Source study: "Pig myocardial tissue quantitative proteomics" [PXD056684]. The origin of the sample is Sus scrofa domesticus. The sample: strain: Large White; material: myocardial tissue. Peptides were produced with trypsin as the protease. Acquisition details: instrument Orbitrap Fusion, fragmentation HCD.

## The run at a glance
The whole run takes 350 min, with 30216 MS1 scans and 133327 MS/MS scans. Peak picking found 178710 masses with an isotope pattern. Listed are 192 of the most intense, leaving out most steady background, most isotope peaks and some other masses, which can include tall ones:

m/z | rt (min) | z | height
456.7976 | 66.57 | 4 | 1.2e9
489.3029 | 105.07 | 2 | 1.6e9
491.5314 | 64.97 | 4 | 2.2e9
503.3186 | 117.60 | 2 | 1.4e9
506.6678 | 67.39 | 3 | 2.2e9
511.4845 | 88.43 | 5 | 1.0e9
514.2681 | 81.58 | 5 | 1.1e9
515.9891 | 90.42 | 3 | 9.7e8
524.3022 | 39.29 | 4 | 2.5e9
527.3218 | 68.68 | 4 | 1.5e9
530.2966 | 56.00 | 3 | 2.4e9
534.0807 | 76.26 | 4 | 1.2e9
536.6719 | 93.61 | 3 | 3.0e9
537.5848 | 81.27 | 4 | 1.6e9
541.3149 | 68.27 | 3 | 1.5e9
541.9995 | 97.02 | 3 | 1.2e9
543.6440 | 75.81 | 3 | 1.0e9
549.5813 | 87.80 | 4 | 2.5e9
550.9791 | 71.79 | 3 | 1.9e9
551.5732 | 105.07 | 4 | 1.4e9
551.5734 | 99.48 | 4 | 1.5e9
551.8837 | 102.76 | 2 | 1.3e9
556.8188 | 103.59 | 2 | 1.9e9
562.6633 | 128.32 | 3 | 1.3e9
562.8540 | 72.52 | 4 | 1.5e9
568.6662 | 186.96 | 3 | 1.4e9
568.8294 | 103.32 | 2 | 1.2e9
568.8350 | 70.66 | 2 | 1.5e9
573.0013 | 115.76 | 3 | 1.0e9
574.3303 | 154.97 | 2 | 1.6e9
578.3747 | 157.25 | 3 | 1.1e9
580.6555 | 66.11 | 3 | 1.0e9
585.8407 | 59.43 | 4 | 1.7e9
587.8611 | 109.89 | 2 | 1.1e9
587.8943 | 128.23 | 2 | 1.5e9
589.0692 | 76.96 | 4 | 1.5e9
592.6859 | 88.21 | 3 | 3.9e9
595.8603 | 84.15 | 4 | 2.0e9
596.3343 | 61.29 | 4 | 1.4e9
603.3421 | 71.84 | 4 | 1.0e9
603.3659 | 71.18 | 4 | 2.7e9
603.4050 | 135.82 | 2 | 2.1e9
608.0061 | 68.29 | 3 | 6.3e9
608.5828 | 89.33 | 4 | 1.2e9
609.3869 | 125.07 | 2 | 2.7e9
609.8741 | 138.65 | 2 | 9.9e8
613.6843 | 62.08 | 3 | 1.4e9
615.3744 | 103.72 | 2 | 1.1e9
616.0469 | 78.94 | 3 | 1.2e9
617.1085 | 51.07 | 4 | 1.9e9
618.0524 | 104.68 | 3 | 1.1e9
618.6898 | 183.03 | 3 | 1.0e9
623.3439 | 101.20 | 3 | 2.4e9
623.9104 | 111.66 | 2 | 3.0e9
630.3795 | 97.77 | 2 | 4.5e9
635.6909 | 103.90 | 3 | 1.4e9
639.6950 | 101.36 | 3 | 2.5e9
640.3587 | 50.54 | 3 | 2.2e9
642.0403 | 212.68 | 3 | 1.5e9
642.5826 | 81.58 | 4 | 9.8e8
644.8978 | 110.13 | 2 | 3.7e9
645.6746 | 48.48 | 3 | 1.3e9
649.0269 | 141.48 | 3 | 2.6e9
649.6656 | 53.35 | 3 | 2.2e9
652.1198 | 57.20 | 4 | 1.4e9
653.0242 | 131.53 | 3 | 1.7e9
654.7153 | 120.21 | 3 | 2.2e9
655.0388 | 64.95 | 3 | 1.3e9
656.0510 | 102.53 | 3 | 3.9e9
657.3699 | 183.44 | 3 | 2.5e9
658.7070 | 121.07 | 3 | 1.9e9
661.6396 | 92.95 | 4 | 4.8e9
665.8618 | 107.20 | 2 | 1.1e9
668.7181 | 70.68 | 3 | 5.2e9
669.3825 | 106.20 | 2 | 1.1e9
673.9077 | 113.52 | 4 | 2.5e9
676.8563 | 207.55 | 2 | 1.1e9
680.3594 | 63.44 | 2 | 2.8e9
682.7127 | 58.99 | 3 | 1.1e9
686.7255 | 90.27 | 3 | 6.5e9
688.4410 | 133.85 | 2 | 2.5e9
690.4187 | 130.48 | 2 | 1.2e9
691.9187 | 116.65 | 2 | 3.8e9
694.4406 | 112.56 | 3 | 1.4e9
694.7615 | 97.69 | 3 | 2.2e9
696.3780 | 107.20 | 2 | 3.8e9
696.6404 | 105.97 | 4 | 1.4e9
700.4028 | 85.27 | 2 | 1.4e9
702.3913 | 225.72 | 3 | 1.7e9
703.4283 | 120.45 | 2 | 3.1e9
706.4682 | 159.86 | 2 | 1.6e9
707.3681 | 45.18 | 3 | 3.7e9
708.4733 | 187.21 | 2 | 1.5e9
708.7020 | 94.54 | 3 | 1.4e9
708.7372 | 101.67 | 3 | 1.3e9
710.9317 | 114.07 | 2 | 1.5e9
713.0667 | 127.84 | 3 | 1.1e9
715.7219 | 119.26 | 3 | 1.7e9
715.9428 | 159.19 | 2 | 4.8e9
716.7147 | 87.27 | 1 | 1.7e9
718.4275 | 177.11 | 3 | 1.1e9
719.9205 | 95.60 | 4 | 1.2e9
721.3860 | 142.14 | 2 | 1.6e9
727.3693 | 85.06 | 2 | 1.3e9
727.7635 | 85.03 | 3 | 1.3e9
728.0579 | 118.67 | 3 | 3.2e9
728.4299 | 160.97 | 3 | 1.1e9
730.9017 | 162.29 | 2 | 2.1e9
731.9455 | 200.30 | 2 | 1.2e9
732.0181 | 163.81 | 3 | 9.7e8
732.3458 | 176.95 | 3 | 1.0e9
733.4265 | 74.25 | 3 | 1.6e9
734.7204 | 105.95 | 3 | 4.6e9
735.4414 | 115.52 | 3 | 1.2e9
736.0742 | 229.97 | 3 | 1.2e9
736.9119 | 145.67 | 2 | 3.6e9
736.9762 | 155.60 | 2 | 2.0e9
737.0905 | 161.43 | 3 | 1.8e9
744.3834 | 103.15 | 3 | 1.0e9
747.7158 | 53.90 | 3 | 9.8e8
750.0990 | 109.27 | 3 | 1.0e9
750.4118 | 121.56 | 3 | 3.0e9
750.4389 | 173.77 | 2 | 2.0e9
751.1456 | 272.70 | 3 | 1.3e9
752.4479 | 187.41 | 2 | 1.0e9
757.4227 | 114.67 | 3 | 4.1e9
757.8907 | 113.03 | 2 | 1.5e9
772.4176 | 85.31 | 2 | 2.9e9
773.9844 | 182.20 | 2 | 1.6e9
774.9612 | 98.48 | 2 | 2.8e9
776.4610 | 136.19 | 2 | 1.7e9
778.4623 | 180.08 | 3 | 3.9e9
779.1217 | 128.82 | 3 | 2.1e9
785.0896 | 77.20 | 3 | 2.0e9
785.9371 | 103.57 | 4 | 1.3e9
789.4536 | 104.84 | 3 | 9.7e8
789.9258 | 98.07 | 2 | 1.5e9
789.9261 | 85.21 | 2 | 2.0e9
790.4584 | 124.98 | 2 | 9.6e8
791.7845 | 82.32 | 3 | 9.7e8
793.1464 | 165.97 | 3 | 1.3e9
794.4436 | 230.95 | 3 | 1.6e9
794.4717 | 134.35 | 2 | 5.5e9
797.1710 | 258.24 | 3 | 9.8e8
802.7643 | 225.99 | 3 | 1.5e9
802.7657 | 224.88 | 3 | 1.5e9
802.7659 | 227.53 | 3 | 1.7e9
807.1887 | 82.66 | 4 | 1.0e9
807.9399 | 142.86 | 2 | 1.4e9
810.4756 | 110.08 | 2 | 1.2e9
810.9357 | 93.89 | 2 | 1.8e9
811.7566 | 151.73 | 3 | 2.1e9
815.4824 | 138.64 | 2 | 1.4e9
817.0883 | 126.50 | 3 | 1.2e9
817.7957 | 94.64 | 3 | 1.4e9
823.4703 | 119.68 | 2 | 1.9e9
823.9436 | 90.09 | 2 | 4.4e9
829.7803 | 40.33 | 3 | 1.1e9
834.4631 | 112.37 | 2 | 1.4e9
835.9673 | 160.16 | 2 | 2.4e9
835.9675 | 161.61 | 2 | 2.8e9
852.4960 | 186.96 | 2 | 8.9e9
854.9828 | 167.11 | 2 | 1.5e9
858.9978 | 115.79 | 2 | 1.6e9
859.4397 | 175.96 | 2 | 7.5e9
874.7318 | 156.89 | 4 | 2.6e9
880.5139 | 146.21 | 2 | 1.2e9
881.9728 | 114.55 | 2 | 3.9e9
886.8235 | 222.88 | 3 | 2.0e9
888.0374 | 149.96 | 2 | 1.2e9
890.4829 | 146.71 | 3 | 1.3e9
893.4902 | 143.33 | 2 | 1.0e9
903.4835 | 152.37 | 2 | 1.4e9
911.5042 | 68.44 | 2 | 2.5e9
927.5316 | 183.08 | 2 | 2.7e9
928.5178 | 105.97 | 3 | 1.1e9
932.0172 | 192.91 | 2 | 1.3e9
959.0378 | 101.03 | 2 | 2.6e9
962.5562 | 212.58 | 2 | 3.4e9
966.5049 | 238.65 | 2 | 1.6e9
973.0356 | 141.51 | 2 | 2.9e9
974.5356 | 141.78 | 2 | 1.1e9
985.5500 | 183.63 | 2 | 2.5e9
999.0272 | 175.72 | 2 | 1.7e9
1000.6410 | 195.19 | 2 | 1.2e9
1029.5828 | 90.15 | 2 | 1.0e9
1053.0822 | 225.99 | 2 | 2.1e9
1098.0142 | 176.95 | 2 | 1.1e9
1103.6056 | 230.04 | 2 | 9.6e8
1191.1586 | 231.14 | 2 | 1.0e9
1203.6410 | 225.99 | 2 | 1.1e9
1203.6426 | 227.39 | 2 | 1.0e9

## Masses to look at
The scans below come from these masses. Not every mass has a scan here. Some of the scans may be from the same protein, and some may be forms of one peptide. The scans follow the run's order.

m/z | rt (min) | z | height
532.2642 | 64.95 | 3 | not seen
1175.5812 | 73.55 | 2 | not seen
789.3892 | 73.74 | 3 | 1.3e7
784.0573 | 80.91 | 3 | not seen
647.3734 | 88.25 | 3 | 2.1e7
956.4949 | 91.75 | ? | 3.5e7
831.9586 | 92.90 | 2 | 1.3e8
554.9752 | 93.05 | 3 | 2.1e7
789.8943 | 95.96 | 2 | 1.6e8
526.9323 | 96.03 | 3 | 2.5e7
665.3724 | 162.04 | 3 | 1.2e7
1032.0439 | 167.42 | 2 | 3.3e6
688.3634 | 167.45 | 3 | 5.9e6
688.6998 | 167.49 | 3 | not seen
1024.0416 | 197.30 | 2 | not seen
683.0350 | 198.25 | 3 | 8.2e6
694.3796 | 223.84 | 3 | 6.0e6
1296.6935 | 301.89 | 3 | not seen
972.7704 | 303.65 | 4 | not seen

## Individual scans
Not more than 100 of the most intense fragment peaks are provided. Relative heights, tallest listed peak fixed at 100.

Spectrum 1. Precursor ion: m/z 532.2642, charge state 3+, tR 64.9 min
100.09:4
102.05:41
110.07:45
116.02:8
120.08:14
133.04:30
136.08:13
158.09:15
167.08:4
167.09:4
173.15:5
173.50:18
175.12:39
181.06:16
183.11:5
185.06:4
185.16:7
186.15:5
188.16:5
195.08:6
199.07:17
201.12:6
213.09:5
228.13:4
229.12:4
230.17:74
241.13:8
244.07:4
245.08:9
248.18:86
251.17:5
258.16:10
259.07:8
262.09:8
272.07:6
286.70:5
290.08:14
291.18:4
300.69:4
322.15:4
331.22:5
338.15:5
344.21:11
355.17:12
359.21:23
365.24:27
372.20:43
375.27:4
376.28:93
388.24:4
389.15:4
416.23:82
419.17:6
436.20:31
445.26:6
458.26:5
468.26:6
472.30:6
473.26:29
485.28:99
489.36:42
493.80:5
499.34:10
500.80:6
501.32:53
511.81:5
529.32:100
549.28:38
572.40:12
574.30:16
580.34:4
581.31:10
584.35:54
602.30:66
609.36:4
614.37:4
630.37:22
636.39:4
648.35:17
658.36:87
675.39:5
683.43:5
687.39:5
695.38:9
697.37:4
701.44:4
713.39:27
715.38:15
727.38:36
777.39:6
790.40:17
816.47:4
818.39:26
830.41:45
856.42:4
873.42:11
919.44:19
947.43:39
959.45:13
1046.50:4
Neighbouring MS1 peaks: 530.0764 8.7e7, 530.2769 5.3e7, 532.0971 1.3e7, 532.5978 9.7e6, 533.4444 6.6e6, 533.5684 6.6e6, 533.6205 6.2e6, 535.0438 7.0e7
Putative peptide: [+229.1629]-EGIEC[+57.0215]EVINM[+15.9949]R
Reliability: 0.99
Other candidates: none in contention
Source protein: Pyruvate dehydrogenase E1 component subunit beta (PDHB, A0A4X1VHD7)
Peak annotations:
  529.32 b3
  485.28 y4-CH4SO
  658.36 b4
  416.23 b2
  230.17 intact tag
  584.35 y5-CH4SO
  501.32 a3
  372.20 y3-CH4SO
  102.05 immonium E
  175.12 y1
  947.43 b6
  549.28 y4
  436.20 y3
  133.04 immonium C(cam)
  713.39 y6-CH4SO
  818.39 b5
  359.21 b1
  630.37 a4
  919.44 a6
  790.40 a5
  648.35 y5
  158.09 y1-NH3
  873.42 y7-CH4SO
  258.16 y2-CH4SO
  419.17 y3-NH3
  777.39 y6
  331.22 a1
  388.24 a2
  1046.50 b7
  389.15 internal-C[+57.0215]EV
  322.15 y2
Likely co-fragmented peptide: [+229.1629]-NEEIDEM[+15.9949]IK[+229.1629] [z=3] - y1 376.28, b2 473.26, y2 489.36, b3 602.30, y3 636.39, b4 715.38, b5 830.41, b6 959.45

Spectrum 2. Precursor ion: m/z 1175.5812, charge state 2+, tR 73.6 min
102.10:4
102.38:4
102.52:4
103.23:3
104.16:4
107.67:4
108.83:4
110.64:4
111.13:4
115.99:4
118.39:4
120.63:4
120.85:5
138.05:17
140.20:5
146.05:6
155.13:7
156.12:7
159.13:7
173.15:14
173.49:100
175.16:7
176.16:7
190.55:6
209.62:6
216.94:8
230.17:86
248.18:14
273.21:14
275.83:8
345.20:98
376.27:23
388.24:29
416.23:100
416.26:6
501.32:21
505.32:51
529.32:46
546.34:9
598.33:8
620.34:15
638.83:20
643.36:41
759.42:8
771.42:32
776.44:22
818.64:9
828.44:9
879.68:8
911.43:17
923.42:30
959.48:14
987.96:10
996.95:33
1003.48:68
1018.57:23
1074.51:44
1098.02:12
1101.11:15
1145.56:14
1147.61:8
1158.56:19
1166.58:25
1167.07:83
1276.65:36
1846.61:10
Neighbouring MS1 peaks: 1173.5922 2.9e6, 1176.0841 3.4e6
Putative peptide: [+229.1629]-DAINQGMDEELERDEK[+229.1629]
Reliability: 0.99
Other candidates: none in contention
Source protein: Pyruvate dehydrogenase E1 component subunit beta (PDHB, A0A4X1VHD7)
Peak annotations:
  416.23 b2
  345.20 b1
  230.17 intact tag
  1167.07 precursor-NH3++
  1003.48 y15++
  505.32 y2
  529.32 b3
  1074.51 b8
  643.36 b4
  1276.65 y8
  771.42 b5
  923.42 b14++
  388.24 a2
  1166.58 precursor-H2O++
  1018.57 y6
  376.27 y1
  776.44 y4
  501.32 a3
  638.83 y8++
  911.43 y13++
  620.34 y3
  959.48 b7
  828.44 b6
  759.42 y4-NH3
  1147.61 y7

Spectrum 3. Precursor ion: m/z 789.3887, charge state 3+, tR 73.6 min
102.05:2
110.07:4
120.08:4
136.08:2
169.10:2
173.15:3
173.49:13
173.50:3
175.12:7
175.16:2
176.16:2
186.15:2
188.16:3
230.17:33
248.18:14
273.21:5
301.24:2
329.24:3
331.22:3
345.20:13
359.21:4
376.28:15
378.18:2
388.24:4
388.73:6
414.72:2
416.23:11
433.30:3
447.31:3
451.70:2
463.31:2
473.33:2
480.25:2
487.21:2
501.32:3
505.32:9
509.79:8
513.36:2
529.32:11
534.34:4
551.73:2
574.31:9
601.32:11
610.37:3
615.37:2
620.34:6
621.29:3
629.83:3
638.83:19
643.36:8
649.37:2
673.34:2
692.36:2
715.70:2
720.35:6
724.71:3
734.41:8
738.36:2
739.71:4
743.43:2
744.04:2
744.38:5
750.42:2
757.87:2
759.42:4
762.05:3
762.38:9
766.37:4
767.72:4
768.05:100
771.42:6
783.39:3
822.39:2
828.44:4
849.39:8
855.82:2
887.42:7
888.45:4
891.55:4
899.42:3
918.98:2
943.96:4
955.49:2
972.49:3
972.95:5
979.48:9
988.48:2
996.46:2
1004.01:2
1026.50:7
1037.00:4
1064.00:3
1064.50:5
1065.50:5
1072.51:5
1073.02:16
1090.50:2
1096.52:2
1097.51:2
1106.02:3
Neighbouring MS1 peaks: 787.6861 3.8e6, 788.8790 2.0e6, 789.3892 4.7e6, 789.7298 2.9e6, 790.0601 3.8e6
Compared with scan 2, this peptide measures about 16.00 Da heavier. Recurring here: scan 2's b3, b4, b5, b6, y1, y2, y3 and y8++. Shifted by that mass: that scan's b8 to 1090.50.
Putative peptide: [+229.1629]-DAINQGM[+15.9949]DEELERDEK[+229.1629]
Reliability: 0.99
Other candidates: none in contention
Source protein: Pyruvate dehydrogenase E1 component subunit beta (PDHB, A0A4X1VHD7)
Peak annotations:
  768.05 precursor-CH4SO+++
  230.17 intact tag
  638.83 y8++
  376.28 y1
  345.20 b1
  529.32 b3
  416.23 b2
  505.32 y2
  574.31 y7++
  643.36 b4
  509.79 y6++
  1026.50 b8-CH4SO
  388.73 y4++
  620.34 y3
  771.42 b5
  828.44 b6
  759.42 y4-NH3
  388.24 a2
  629.83 y8-H2O++
  501.32 a3
  783.39 precursor-H2O+++
  743.43 a5
  102.05 immonium E
  615.37 a4
  1090.50 b8

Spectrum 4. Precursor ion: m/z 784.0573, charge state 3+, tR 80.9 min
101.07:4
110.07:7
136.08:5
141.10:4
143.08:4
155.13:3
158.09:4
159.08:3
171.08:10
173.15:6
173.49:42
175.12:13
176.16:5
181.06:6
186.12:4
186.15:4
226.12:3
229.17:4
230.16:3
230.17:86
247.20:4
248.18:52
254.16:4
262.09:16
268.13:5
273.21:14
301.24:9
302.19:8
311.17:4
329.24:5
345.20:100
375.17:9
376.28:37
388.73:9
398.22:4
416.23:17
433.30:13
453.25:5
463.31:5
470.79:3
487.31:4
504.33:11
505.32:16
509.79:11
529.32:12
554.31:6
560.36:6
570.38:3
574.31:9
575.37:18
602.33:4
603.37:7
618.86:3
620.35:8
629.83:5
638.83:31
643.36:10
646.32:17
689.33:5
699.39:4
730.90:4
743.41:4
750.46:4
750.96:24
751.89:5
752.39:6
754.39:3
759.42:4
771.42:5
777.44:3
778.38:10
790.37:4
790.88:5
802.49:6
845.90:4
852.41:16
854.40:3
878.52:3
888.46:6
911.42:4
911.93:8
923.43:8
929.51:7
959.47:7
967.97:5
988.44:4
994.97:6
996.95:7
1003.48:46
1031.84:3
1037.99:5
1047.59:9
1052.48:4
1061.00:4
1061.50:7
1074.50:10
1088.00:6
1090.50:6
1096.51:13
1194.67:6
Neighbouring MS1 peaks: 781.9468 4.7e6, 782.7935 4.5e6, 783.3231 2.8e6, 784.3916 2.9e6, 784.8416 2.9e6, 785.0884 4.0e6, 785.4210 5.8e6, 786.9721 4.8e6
Same neutral mass as scan 2, in a different charge state, but 7 min later. Recurring here: that scan's b8, b14++, y1, y2, y3, y8++, y13++ and y15++.
Putative peptide: [+229.1629]-DAINQGMDEELERDEK[+229.1629]
Reliability: 0.99
Other candidates: none in contention
Source protein: Pyruvate dehydrogenase E1 component subunit beta (PDHB, A0A4X1VHD7)
Peak annotations:
  345.20 b1
  230.17 intact tag
  1003.48 y15++
  376.28 y1
  638.83 y8++
  416.23 b2
  505.32 y2
  529.32 b3
  509.79 y6++
  778.38 precursor-NH3+++
  1074.50 b8
  643.36 b4
  388.73 y4++
  574.31 y7++
  620.35 y3
  911.93 y13++ isotope
  923.43 b14++
  959.47 b7
  888.46 y5-NH3
  994.97 y15-NH3++
  967.97 y14++
  629.83 y8-H2O++
  771.42 b5
  453.25 y5++
  790.88 y11++ isotope
  759.42 y4-NH3
  911.42 y13++
  487.31 y2-H2O
  602.33 y3-H2O
  101.07 immonium Q
  790.37 y11++
  845.90 y12-NH3++
  398.22 b2-H2O
  754.39 b5-NH3
  854.40 y12++

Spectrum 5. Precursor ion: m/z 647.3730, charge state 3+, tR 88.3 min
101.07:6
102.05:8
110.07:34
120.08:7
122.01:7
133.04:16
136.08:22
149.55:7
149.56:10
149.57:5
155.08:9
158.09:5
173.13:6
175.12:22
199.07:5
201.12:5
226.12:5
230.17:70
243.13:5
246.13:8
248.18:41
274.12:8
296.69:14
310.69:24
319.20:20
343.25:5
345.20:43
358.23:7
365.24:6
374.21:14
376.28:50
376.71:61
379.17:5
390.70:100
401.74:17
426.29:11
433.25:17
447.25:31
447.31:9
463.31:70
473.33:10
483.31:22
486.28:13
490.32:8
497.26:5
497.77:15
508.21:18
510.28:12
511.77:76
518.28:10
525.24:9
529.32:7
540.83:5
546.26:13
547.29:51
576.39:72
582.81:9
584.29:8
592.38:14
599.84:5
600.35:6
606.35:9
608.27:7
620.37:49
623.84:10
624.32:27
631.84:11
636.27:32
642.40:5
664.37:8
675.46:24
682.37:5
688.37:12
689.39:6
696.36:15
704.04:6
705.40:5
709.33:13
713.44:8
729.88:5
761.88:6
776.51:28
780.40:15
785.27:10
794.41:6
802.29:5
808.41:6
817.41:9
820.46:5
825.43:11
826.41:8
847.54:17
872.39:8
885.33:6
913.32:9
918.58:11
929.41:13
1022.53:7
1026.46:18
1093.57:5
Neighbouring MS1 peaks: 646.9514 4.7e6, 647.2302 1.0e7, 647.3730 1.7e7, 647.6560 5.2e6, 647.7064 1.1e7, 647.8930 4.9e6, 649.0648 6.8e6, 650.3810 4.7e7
Putative peptide: [+229.1629]-PVGHC[+57.0215]LEAATVLSK[+229.1629]
Reliability: 0.99
Other candidates: none in contention
Source protein: Pyruvate dehydrogenase E1 component subunit beta (PDHB, A0A4X1VHD7)
Peak annotations:
  390.70 b5++
  511.77 b7++
  576.39 y3
  463.31 y2
  230.17 intact tag
  547.29 b8++
  376.28 y1
  620.37 b4
  110.07 immonium H
  447.25 b6++
  776.51 y5
  624.32 b10-H2O++
  675.46 y4
  310.69 b4++
  483.31 b3
  847.54 y6
  133.04 immonium C(cam)
  780.40 b5
  592.38 a4
  426.29 b2
  918.58 y7
  582.81 b9++
  102.05 immonium E
  274.12 internal-C[+57.0215]L
  246.13 internal-C[+57.0215]L-CO
  1022.53 b7
  173.13 internal-TV-CO
  1093.57 b8
  201.12 internal-TV
  243.13 internal-LE

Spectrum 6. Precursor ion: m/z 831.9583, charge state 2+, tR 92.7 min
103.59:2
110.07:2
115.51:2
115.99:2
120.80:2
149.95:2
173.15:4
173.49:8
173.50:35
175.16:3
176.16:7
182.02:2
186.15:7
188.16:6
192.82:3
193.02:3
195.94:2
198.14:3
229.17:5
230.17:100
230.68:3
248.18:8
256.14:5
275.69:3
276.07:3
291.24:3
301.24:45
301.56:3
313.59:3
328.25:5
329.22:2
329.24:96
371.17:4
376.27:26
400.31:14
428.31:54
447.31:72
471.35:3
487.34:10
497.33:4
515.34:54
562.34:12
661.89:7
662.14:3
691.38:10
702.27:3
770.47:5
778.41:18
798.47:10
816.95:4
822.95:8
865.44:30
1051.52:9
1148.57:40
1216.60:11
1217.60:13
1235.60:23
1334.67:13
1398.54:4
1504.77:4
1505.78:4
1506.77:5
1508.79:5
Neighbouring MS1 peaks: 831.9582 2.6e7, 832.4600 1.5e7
Putative peptide: [+229.1629]-VVSPWSSEDAK[+229.1629]
Reliability: 0.99
Other candidates: none in contention
Source protein: Pyruvate dehydrogenase E1 component subunit beta (PDHB, A0A4X1VHD7)
Peak annotations:
  230.17 intact tag
  329.24 b1
  447.31 y2
  428.31 b2
  515.34 b3
  301.24 a1
  1148.57 y8
  865.44 y6
  376.27 y1
  1235.60 y9
  778.41 y5
  400.31 a2
  1334.67 y10
  1217.60 y9-H2O
  562.34 y3
  1216.60 b9
  487.34 a3
  798.47 b5
  691.38 y4
  1051.52 y7
  822.95 precursor-H2O++
  770.47 a5
  371.17 internal-SPW
  497.33 b3-H2O
  702.27 internal-PWSSED

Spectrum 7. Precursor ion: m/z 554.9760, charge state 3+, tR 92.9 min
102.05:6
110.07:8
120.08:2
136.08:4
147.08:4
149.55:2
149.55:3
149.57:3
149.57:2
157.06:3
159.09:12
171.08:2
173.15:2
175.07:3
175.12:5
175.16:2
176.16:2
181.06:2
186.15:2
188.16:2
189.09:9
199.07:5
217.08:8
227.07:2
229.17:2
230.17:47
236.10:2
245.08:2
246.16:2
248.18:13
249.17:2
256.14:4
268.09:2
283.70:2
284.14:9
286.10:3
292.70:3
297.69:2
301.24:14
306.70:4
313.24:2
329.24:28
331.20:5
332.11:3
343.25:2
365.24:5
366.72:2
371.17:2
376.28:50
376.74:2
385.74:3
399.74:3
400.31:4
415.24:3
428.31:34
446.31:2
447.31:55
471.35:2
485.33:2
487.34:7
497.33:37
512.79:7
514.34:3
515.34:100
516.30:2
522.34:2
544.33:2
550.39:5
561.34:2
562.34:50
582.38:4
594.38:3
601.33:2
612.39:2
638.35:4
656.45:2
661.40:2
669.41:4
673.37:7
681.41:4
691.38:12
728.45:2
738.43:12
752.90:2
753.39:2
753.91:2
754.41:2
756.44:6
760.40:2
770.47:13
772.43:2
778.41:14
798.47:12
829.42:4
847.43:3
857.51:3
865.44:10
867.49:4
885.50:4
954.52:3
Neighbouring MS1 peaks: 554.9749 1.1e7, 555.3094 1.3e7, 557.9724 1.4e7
Same neutral mass as scan 6, in a different charge state and at about the same time. Shared peaks include scan 6's b3, b5, y1, y2, y3, y4, y5 and y6.
Putative peptide: [+229.1629]-VVSPWSSEDAK[+229.1629]
Reliability: 0.99
Other candidates: none in contention
Source protein: Pyruvate dehydrogenase E1 component subunit beta (PDHB, A0A4X1VHD7)
Peak annotations:
  515.34 b3
  447.31 y2
  376.28 y1
  562.34 y3
  230.17 intact tag
  497.33 b3-H2O
  428.31 b2
  329.24 b1
  301.24 a1
  778.41 y5
  770.47 a5
  798.47 b5
  691.38 y4
  159.09 immonium W
  865.44 y6
  284.14 internal-PW
  189.09 internal-SE-CO
  217.08 internal-SE
  487.34 a3
  673.37 y4-H2O
  102.05 immonium E
  199.07 internal-SE-H2O
  400.31 a2
  256.14 internal-PW-CO
  867.49 b6-H2O
  885.50 b6
  147.08 internal-SS-CO
  157.06 internal-SS-H2O
  175.07 internal-SS
  594.38 b4-H2O
  857.51 a6
  847.43 y6-H2O
  954.52 b7-H2O
  332.11 internal-SED
  227.07 internal-ED-H2O
  544.33 y3-H2O
  371.17 internal-SPW
  245.08 internal-ED
  760.40 y5-H2O
  612.39 b4

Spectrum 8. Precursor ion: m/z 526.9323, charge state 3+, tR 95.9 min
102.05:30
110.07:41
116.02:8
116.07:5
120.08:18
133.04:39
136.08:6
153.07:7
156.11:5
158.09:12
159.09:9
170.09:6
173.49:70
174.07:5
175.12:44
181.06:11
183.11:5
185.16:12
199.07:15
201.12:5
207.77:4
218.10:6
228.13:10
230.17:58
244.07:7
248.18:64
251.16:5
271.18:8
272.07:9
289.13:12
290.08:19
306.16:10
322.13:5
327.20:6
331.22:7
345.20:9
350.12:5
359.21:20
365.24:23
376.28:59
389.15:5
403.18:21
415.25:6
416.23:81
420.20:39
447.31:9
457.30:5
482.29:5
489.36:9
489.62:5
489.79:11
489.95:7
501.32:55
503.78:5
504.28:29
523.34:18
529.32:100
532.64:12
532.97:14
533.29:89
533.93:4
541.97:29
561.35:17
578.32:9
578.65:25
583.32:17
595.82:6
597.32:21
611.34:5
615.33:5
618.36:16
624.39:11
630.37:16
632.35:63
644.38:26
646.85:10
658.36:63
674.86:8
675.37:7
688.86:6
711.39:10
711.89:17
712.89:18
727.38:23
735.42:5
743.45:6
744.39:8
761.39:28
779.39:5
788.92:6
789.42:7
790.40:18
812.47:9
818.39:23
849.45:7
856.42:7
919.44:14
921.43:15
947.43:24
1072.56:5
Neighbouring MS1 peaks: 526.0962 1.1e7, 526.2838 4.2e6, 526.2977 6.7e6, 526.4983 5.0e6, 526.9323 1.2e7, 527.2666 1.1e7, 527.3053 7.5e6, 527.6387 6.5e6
Against scan 1, this peptide measures about 16.00 Da lighter. The peaks in common include that scan's b1, b2, b3, b4, b5, b6 and y1. Moved by the same mass: that scan's y2 to 306.16, y3 to 420.20, y4 to 533.29, y5 to 632.35, y6 to 761.39.
Putative peptide: [+229.1629]-EGIEC[+57.0215]EVINMR
Reliability: 0.99
Other candidates: none in contention
Source protein: Pyruvate dehydrogenase E1 component subunit beta (PDHB, A0A4X1VHD7)
Peak annotations:
  529.32 b3
  533.29 y4
  416.23 b2
  632.35 y5
  658.36 b4
  230.17 intact tag
  501.32 a3
  175.12 y1
  133.04 immonium C(cam)
  420.20 y3
  102.05 immonium E
  761.39 y6
  947.43 b6
  818.39 b5
  403.18 y3-NH3
  359.21 b1
  790.40 a5
  630.37 a4
  921.43 y7
  919.44 a6
  289.13 y2-NH3
  158.09 y1-NH3
  306.16 y2
  331.22 a1
  327.20 internal-VIN
  615.33 y5-NH3
  389.15 internal-C[+57.0215]EV

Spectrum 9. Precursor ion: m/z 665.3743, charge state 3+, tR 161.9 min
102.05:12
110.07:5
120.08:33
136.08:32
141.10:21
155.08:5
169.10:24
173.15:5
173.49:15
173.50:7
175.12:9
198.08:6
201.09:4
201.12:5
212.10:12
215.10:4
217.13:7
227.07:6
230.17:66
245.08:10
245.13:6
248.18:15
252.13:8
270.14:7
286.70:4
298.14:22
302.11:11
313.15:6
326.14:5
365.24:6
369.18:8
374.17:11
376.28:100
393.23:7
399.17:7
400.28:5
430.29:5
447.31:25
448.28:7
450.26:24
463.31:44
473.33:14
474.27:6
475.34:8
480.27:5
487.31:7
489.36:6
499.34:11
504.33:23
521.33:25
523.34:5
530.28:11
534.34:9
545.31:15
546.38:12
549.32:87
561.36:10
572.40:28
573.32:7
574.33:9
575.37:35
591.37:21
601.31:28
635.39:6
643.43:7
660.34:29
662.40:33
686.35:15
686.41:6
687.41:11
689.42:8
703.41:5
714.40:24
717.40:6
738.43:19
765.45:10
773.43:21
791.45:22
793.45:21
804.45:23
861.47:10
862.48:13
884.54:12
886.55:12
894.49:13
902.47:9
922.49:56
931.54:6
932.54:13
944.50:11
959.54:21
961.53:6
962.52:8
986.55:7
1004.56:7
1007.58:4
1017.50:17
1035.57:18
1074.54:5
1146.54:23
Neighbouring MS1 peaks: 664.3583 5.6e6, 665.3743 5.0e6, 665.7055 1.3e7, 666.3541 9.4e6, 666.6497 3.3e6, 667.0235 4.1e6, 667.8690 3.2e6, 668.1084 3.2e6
Putative peptide: [+229.1629]-YGVPFELPAEAQSK[+229.1629]
Reliability: 0.99
Other candidates: none in contention
Source protein: Pyruvate dehydrogenase E1 component subunit beta (PDHB, A0A4X1VHD7)
Peak annotations:
  376.28 y1
  549.32 b3
  230.17 intact tag
  922.49 b6
  463.31 y2
  120.08 immonium F
  662.40 y4
  136.08 immonium Y
  521.33 a3
  450.26 b2
  169.10 internal-PA
  298.14 internal-PAE
  791.45 y5
  141.10 internal-PA-CO
  591.37 y3
  959.54 y7
  793.45 b5
  1035.57 b7
  894.49 a6
  862.48 y6
  102.05 immonium E
  374.17 internal-PFE
  765.45 a5
  369.18 internal-PAEA
  393.23 b1
  217.13 internal-PF-CO
  245.13 internal-PF
  365.24 a1
  480.27 y7++
  1007.58 a7
  201.09 internal-AE

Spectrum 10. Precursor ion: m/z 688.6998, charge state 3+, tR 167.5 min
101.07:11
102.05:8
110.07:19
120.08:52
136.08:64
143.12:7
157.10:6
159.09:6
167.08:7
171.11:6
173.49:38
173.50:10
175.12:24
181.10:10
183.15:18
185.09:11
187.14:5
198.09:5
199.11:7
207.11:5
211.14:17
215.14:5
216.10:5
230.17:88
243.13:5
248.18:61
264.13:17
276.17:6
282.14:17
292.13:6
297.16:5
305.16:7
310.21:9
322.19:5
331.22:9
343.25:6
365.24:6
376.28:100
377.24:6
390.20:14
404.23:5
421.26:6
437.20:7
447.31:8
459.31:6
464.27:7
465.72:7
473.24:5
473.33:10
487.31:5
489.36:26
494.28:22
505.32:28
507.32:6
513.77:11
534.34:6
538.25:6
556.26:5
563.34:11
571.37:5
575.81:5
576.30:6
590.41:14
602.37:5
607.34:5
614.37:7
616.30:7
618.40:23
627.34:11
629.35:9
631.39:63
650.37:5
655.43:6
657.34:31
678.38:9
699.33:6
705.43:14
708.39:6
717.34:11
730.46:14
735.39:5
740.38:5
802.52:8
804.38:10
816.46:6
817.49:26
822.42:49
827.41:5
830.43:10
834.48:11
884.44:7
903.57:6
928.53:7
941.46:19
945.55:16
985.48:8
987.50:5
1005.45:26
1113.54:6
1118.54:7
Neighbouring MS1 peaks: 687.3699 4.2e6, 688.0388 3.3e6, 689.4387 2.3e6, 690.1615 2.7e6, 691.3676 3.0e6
Putative peptide: [+229.1629]-TYYM[+15.9949]SGGLQSVPIVFR via the M+1 peak
Reliability: 0.99
Other candidates: none in contention
Source protein: Pyruvate dehydrogenase E1 component subunit beta (PDHB, A0A4X1VHD7)
Peak annotations:
  230.17 intact tag
  136.08 immonium Y
  631.39 y5
  120.08 immonium F
  657.34 b3
  1005.45 b7
  817.49 y7
  175.12 y1
  494.28 b2
  941.46 b7-CH4SO
  945.55 y8
  730.46 y6
  101.07 immonium Q
  804.38 b4
  629.35 a3
  331.22 b1
  310.21 internal-VPI
  614.37 y5-NH3
  884.44 b6-CH4SO
  1118.54 b8
  928.53 y8-NH3
  464.27 y8-H2O++
  305.16 y2-NH3
  421.26 y3
  534.34 y4
  827.41 b5-CH4SO
  404.23 y3-NH3
  740.38 b4-CH4SO
  322.19 y2

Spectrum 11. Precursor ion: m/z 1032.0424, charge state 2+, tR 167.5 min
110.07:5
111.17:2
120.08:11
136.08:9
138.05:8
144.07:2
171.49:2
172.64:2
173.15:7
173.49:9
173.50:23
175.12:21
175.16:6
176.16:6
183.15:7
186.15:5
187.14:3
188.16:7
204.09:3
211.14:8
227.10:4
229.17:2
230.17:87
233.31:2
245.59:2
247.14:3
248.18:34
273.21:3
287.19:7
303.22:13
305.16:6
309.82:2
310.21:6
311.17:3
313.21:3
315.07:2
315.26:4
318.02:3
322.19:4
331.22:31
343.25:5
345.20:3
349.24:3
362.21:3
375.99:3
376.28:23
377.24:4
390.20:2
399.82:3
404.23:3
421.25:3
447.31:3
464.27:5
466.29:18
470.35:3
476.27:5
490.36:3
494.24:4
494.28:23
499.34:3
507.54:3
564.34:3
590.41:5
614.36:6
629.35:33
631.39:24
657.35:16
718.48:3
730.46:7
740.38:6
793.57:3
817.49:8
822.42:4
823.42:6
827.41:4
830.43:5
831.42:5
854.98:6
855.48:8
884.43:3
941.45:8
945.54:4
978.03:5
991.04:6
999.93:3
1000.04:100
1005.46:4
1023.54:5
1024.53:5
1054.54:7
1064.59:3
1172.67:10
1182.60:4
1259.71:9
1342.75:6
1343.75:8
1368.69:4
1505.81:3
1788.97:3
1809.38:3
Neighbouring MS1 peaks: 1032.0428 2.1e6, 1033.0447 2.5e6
Putative peptide: [+229.1629]-TYYM[+15.9949]SGGLQSVPIVFR
Reliability: 0.99
Other candidates: none in contention
Source protein: Pyruvate dehydrogenase E1 component subunit beta (PDHB, A0A4X1VHD7)
Peak annotations:
  1000.04 precursor-CH4SO++
  230.17 intact tag
  629.35 a3
  331.22 b1
  631.39 y5
  494.28 b2
  175.12 y1
  466.29 a2
  657.35 b3
  303.22 a1
  120.08 immonium F
  1172.67 y11
  1259.71 y12
  136.08 immonium Y
  941.45 b7-CH4SO
  817.49 y7
  1343.75 y13-CH4SO isotope
  730.46 y6
  1054.54 b8-CH4SO
  305.16 y2-NH3
  310.21 internal-VPI
  740.38 b4-CH4SO
  1342.75 y13-CH4SO
  614.36 y5-NH3
  476.27 b2-H2O
  464.27 y8-H2O++
  827.41 b5-CH4SO
  322.19 y2
  945.54 y8
  1005.46 b7
  1182.60 b9-CH4SO
  404.23 y3-NH3
  884.43 b6-CH4SO
  421.25 y3
  1505.81 y14-CH4SO

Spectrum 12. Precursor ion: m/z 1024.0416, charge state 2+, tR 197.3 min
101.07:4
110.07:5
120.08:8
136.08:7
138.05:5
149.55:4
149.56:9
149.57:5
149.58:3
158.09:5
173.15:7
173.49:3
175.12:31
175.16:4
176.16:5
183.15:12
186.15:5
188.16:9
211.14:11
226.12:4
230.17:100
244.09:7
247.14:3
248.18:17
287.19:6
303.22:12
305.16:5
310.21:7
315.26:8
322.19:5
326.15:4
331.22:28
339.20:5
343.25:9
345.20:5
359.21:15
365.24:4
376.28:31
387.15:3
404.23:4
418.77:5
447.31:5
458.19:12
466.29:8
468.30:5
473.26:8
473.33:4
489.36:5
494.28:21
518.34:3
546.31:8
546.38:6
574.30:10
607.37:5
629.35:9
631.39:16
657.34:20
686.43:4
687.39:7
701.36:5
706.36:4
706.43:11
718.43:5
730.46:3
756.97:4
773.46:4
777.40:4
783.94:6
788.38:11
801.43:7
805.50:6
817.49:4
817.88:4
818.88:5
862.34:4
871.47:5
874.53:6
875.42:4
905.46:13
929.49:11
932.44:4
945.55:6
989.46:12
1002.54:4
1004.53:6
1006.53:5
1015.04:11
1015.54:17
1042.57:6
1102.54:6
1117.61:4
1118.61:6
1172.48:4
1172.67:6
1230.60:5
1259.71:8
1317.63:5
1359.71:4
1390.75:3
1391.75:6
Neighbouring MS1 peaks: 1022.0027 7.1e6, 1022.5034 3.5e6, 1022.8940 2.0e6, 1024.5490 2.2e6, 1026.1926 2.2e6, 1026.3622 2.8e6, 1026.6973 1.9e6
Compared with scan 11, the neutral mass is about 16.00 Da lighter. Recurring here: that scan's y1, y2, y5, y6, y7, y8, y11 and y12. Moved by the same mass: scan 11's b7 to 989.46.
Putative peptide: [+229.1629]-TYYMSGGLQSVPIVFR
Reliability: 0.90
Other candidates: none in contention
Source protein: Pyruvate dehydrogenase E1 component subunit beta (PDHB, A0A4X1VHD7)
Peak annotations:
  230.17 intact tag
  175.12 y1
  331.22 b1
  494.28 b2
  657.34 b3
  1015.54 precursor-NH3++
  631.39 y5
  303.22 a1
  989.46 b7
  1015.04 precursor-H2O++
  788.38 b4
  629.35 a3
  120.08 immonium F
  466.29 a2
  1259.71 y12
  310.21 internal-VPI
  136.08 immonium Y
  1102.54 b8
  945.55 y8
  1172.67 y11
  1391.75 y13 isotope
  1317.63 b10
  322.19 y2
  1230.60 b9
  305.16 y2-NH3
  158.09 y1-NH3
  101.07 immonium Q
  817.49 y7
  875.42 b5
  932.44 b6
  404.23 y3-NH3
  1390.75 y13
  730.46 y6

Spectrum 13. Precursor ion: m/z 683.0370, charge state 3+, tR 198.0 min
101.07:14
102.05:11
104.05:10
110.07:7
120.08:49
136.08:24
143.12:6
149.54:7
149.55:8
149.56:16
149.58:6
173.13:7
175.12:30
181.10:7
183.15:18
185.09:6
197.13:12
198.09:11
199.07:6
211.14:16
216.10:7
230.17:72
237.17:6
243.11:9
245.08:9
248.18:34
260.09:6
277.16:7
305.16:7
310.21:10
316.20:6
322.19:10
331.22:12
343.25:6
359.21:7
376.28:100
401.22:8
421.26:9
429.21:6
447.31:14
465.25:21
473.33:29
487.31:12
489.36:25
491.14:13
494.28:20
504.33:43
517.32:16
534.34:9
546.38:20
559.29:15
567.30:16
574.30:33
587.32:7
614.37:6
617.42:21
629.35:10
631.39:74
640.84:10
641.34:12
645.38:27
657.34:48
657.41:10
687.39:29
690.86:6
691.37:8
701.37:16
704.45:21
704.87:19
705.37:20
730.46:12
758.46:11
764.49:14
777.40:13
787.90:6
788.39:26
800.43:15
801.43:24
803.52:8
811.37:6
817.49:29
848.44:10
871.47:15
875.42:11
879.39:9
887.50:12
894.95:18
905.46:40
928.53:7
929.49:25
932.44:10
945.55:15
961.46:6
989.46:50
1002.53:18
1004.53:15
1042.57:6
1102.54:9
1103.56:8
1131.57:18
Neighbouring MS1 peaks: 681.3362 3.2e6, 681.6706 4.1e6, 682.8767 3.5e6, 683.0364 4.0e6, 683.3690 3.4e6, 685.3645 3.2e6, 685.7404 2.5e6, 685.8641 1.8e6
Same neutral mass as scan 12, at another charge. The peaks in common include scan 12's b7, b8, y1, y2, y5, y6, y7 and y8.
Putative peptide: [+229.1629]-TYYMSGGLQSVPIVFR
Reliability: 0.99
Other candidates: none in contention
Source protein: Pyruvate dehydrogenase E1 component subunit beta (PDHB, A0A4X1VHD7)
Peak annotations:
  631.39 y5
  230.17 intact tag
  989.46 b7
  120.08 immonium F
  657.34 b3
  175.12 y1
  817.49 y7
  788.39 b4
  136.08 immonium Y
  494.28 b2
  517.32 y4-NH3
  945.55 y8
  101.07 immonium Q
  730.46 y6
  331.22 b1
  875.42 b5
  104.05 immonium M
  932.44 b6
  310.21 internal-VPI
  322.19 y2
  629.35 a3
  534.34 y4
  1102.54 b8
  421.26 y3
  928.53 y8-NH3
  305.16 y2-NH3
  961.46 a7
  614.37 y5-NH3
  316.20 y5++
Likely co-fragmented peptide: [+229.1629]-ENTLNQLVGAAFGAAGQR [z=3] - y6 559.29, b3 574.30, b4 687.39, y8 777.40, b5 801.43, y9 848.44, y10 905.46, b6 929.49, y11 1004.53, b7 1042.57

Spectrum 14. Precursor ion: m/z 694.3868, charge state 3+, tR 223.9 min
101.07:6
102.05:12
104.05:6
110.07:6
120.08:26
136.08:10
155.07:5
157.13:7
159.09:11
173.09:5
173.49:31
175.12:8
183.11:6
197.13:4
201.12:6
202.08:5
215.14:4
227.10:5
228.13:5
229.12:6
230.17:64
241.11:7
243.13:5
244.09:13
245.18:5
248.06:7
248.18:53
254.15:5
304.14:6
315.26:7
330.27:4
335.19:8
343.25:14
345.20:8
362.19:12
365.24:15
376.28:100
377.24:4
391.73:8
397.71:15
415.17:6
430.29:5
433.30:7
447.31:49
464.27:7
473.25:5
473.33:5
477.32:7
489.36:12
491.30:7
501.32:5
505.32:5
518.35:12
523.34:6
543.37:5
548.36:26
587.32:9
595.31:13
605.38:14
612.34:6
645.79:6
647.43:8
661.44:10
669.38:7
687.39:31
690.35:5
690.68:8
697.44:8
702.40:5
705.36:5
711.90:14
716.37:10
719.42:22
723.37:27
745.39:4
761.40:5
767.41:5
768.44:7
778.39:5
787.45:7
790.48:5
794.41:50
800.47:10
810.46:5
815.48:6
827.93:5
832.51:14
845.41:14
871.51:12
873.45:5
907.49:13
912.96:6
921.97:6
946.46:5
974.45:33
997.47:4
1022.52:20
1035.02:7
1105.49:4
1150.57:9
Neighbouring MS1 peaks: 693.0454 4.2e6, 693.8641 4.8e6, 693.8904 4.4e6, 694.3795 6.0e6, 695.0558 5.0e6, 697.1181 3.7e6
Putative peptide: [+229.1629]-FSMQAIDQVINSAAK[+229.1629]
Reliability: 0.99
Other candidates: none in contention
Source protein: Pyruvate dehydrogenase E1 component subunit beta (PDHB, A0A4X1VHD7)
Peak annotations:
  376.28 y1
  230.17 intact tag
  794.41 b5
  447.31 y2
  723.37 b4
  120.08 immonium F
  719.42 y5
  1022.52 b7
  605.38 y4
  832.51 y6
  595.31 b3
  907.49 b6
  518.35 y3
  1150.57 b8
  464.27 b2
  104.05 immonium M
  101.07 immonium Q
  815.48 y6-NH3
  501.32 y3-NH3
  702.40 y5-NH3
  430.29 y2-NH3
  705.36 b4-H2O
  377.24 b1

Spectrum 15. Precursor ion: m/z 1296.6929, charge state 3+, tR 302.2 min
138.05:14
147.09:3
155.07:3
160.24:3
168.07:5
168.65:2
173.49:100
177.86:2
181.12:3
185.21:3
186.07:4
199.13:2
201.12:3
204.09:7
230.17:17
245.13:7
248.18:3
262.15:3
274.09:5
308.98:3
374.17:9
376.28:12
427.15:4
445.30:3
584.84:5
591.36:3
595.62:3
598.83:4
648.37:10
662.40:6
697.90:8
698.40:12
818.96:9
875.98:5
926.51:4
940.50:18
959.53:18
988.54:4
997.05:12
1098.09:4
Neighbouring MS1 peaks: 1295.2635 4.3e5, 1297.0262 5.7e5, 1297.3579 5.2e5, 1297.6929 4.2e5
Against scan 9, the neutral mass is about 1893.96 Da heavier. The peaks in common include scan 9's y1, y3, y4 and y7.
Putative peptide: [+229.1629]-SAIRDNNPVVVLENELMYGVPFELPAEAQSK[+229.1629]
Reliability: 0.90
Other candidates: none in contention
Source protein: Pyruvate dehydrogenase E1 component subunit beta (PDHB, A0A4X1VHD7)
Peak annotations:
  940.50 b15++
  959.53 y7
  230.17 intact tag
  376.28 y1
  997.05 b16++
  698.40 b11++ isotope
  648.37 b10++
  374.17 internal-ELM
  818.96 b13++
  697.90 b11++
  662.40 y4
  875.98 b14++
  598.83 b9++
  988.54 b16-NH3++
  591.36 y3

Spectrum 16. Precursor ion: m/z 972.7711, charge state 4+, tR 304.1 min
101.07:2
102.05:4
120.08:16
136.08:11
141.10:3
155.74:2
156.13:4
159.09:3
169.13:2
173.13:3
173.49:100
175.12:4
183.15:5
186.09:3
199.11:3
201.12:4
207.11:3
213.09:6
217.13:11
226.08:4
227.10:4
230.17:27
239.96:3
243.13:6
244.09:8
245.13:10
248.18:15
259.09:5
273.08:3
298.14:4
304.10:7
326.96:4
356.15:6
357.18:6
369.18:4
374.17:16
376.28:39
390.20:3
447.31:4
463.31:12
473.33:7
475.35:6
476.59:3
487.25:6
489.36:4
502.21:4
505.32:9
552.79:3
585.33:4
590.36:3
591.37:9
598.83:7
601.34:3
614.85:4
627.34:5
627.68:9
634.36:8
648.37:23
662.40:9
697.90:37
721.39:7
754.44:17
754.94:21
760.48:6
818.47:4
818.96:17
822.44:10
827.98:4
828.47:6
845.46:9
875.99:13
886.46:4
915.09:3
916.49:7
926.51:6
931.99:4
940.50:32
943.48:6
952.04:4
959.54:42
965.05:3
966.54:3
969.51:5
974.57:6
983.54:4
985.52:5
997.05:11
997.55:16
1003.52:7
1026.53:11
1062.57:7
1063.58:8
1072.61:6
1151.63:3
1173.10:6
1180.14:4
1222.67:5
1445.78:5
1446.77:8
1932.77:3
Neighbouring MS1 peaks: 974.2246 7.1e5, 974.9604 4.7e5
The same neutral mass as scan 15, in a different charge state, but 2 min later. Recurring here: that scan's b13++, b14++, b15++, b16++, y1, y3, y4 and y7.
Putative peptide: [+229.1629]-SAIRDNNPVVVLENELMYGVPFELPAEAQSK[+229.1629]
Reliability: 0.99
Other candidates: none in contention
Source protein: Pyruvate dehydrogenase E1 component subunit beta (PDHB, A0A4X1VHD7)
Peak annotations:
  959.54 y7
  376.28 y1
  697.90 b11++
  940.50 b15++
  230.17 intact tag
  648.37 b10++
  754.94 b12++ isotope
  818.96 b13++
  754.44 b12++
  997.55 b16++ isotope
  120.08 immonium F
  374.17 internal-ELM
  875.99 b14++
  463.31 y2
  997.05 b16++
  136.08 immonium Y
  662.40 y4
  845.46 y6-NH3
  591.37 y3
  1446.77 y11 isotope
  1062.57 b17++
  598.83 b9++
  473.33 a3
  487.25 internal-PFEL
  357.18 internal-LEN
  1445.78 y11
  931.99 b15-NH3++
  369.18 internal-PAEA
  298.14 internal-PAE
  102.05 immonium E
  601.34 y9++
  101.07 immonium Q

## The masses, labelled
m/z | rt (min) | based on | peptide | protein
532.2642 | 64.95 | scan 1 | [+229.1629]-EGIEC[+57.0215]EVINM[+15.9949]R | PDHB
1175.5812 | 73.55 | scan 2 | [+229.1629]-DAINQGMDEELERDEK[+229.1629] | PDHB
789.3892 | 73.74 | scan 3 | [+229.1629]-DAINQGM[+15.9949]DEELERDEK[+229.1629] | PDHB
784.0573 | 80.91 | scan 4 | [+229.1629]-DAINQGMDEELERDEK[+229.1629] | PDHB
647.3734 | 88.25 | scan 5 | [+229.1629]-PVGHC[+57.0215]LEAATVLSK[+229.1629] | PDHB
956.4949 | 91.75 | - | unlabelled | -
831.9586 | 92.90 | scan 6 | [+229.1629]-VVSPWSSEDAK[+229.1629] | PDHB
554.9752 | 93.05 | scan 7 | [+229.1629]-VVSPWSSEDAK[+229.1629] | PDHB
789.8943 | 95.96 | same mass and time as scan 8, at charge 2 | [+229.1629]-EGIEC[+57.0215]EVINMR | PDHB
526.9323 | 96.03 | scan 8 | [+229.1629]-EGIEC[+57.0215]EVINMR | PDHB
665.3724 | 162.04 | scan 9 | [+229.1629]-YGVPFELPAEAQSK[+229.1629] | PDHB
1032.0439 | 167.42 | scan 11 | [+229.1629]-TYYM[+15.9949]SGGLQSVPIVFR | PDHB
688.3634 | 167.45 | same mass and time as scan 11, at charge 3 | [+229.1629]-TYYM[+15.9949]SGGLQSVPIVFR | PDHB
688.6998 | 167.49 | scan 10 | [+229.1629]-TYYM[+15.9949]SGGLQSVPIVFR via the M+1 peak | PDHB
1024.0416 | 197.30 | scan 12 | [+229.1629]-TYYMSGGLQSVPIVFR | PDHB
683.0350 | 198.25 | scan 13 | [+229.1629]-TYYMSGGLQSVPIVFR | PDHB
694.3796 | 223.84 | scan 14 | [+229.1629]-FSMQAIDQVINSAAK[+229.1629] | PDHB
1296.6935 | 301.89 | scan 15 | [+229.1629]-SAIRDNNPVVVLENELMYGVPFELPAEAQSK[+229.1629] | PDHB
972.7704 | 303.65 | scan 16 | [+229.1629]-SAIRDNNPVVVLENELMYGVPFELPAEAQSK[+229.1629] | PDHB

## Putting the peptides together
- Scans 1, 2, 3, 4, 5, 6, 7, 8, 9, 10, 11, 12, 13, 14, 15 and 16: 8 peptides of Pyruvate dehydrogenase E1 component subunit beta (PDHB, A0A4X1VHD7). These scans cover residues 38-53, 117-147, 176-186, 191-221 and 247-271 of its 361 residues.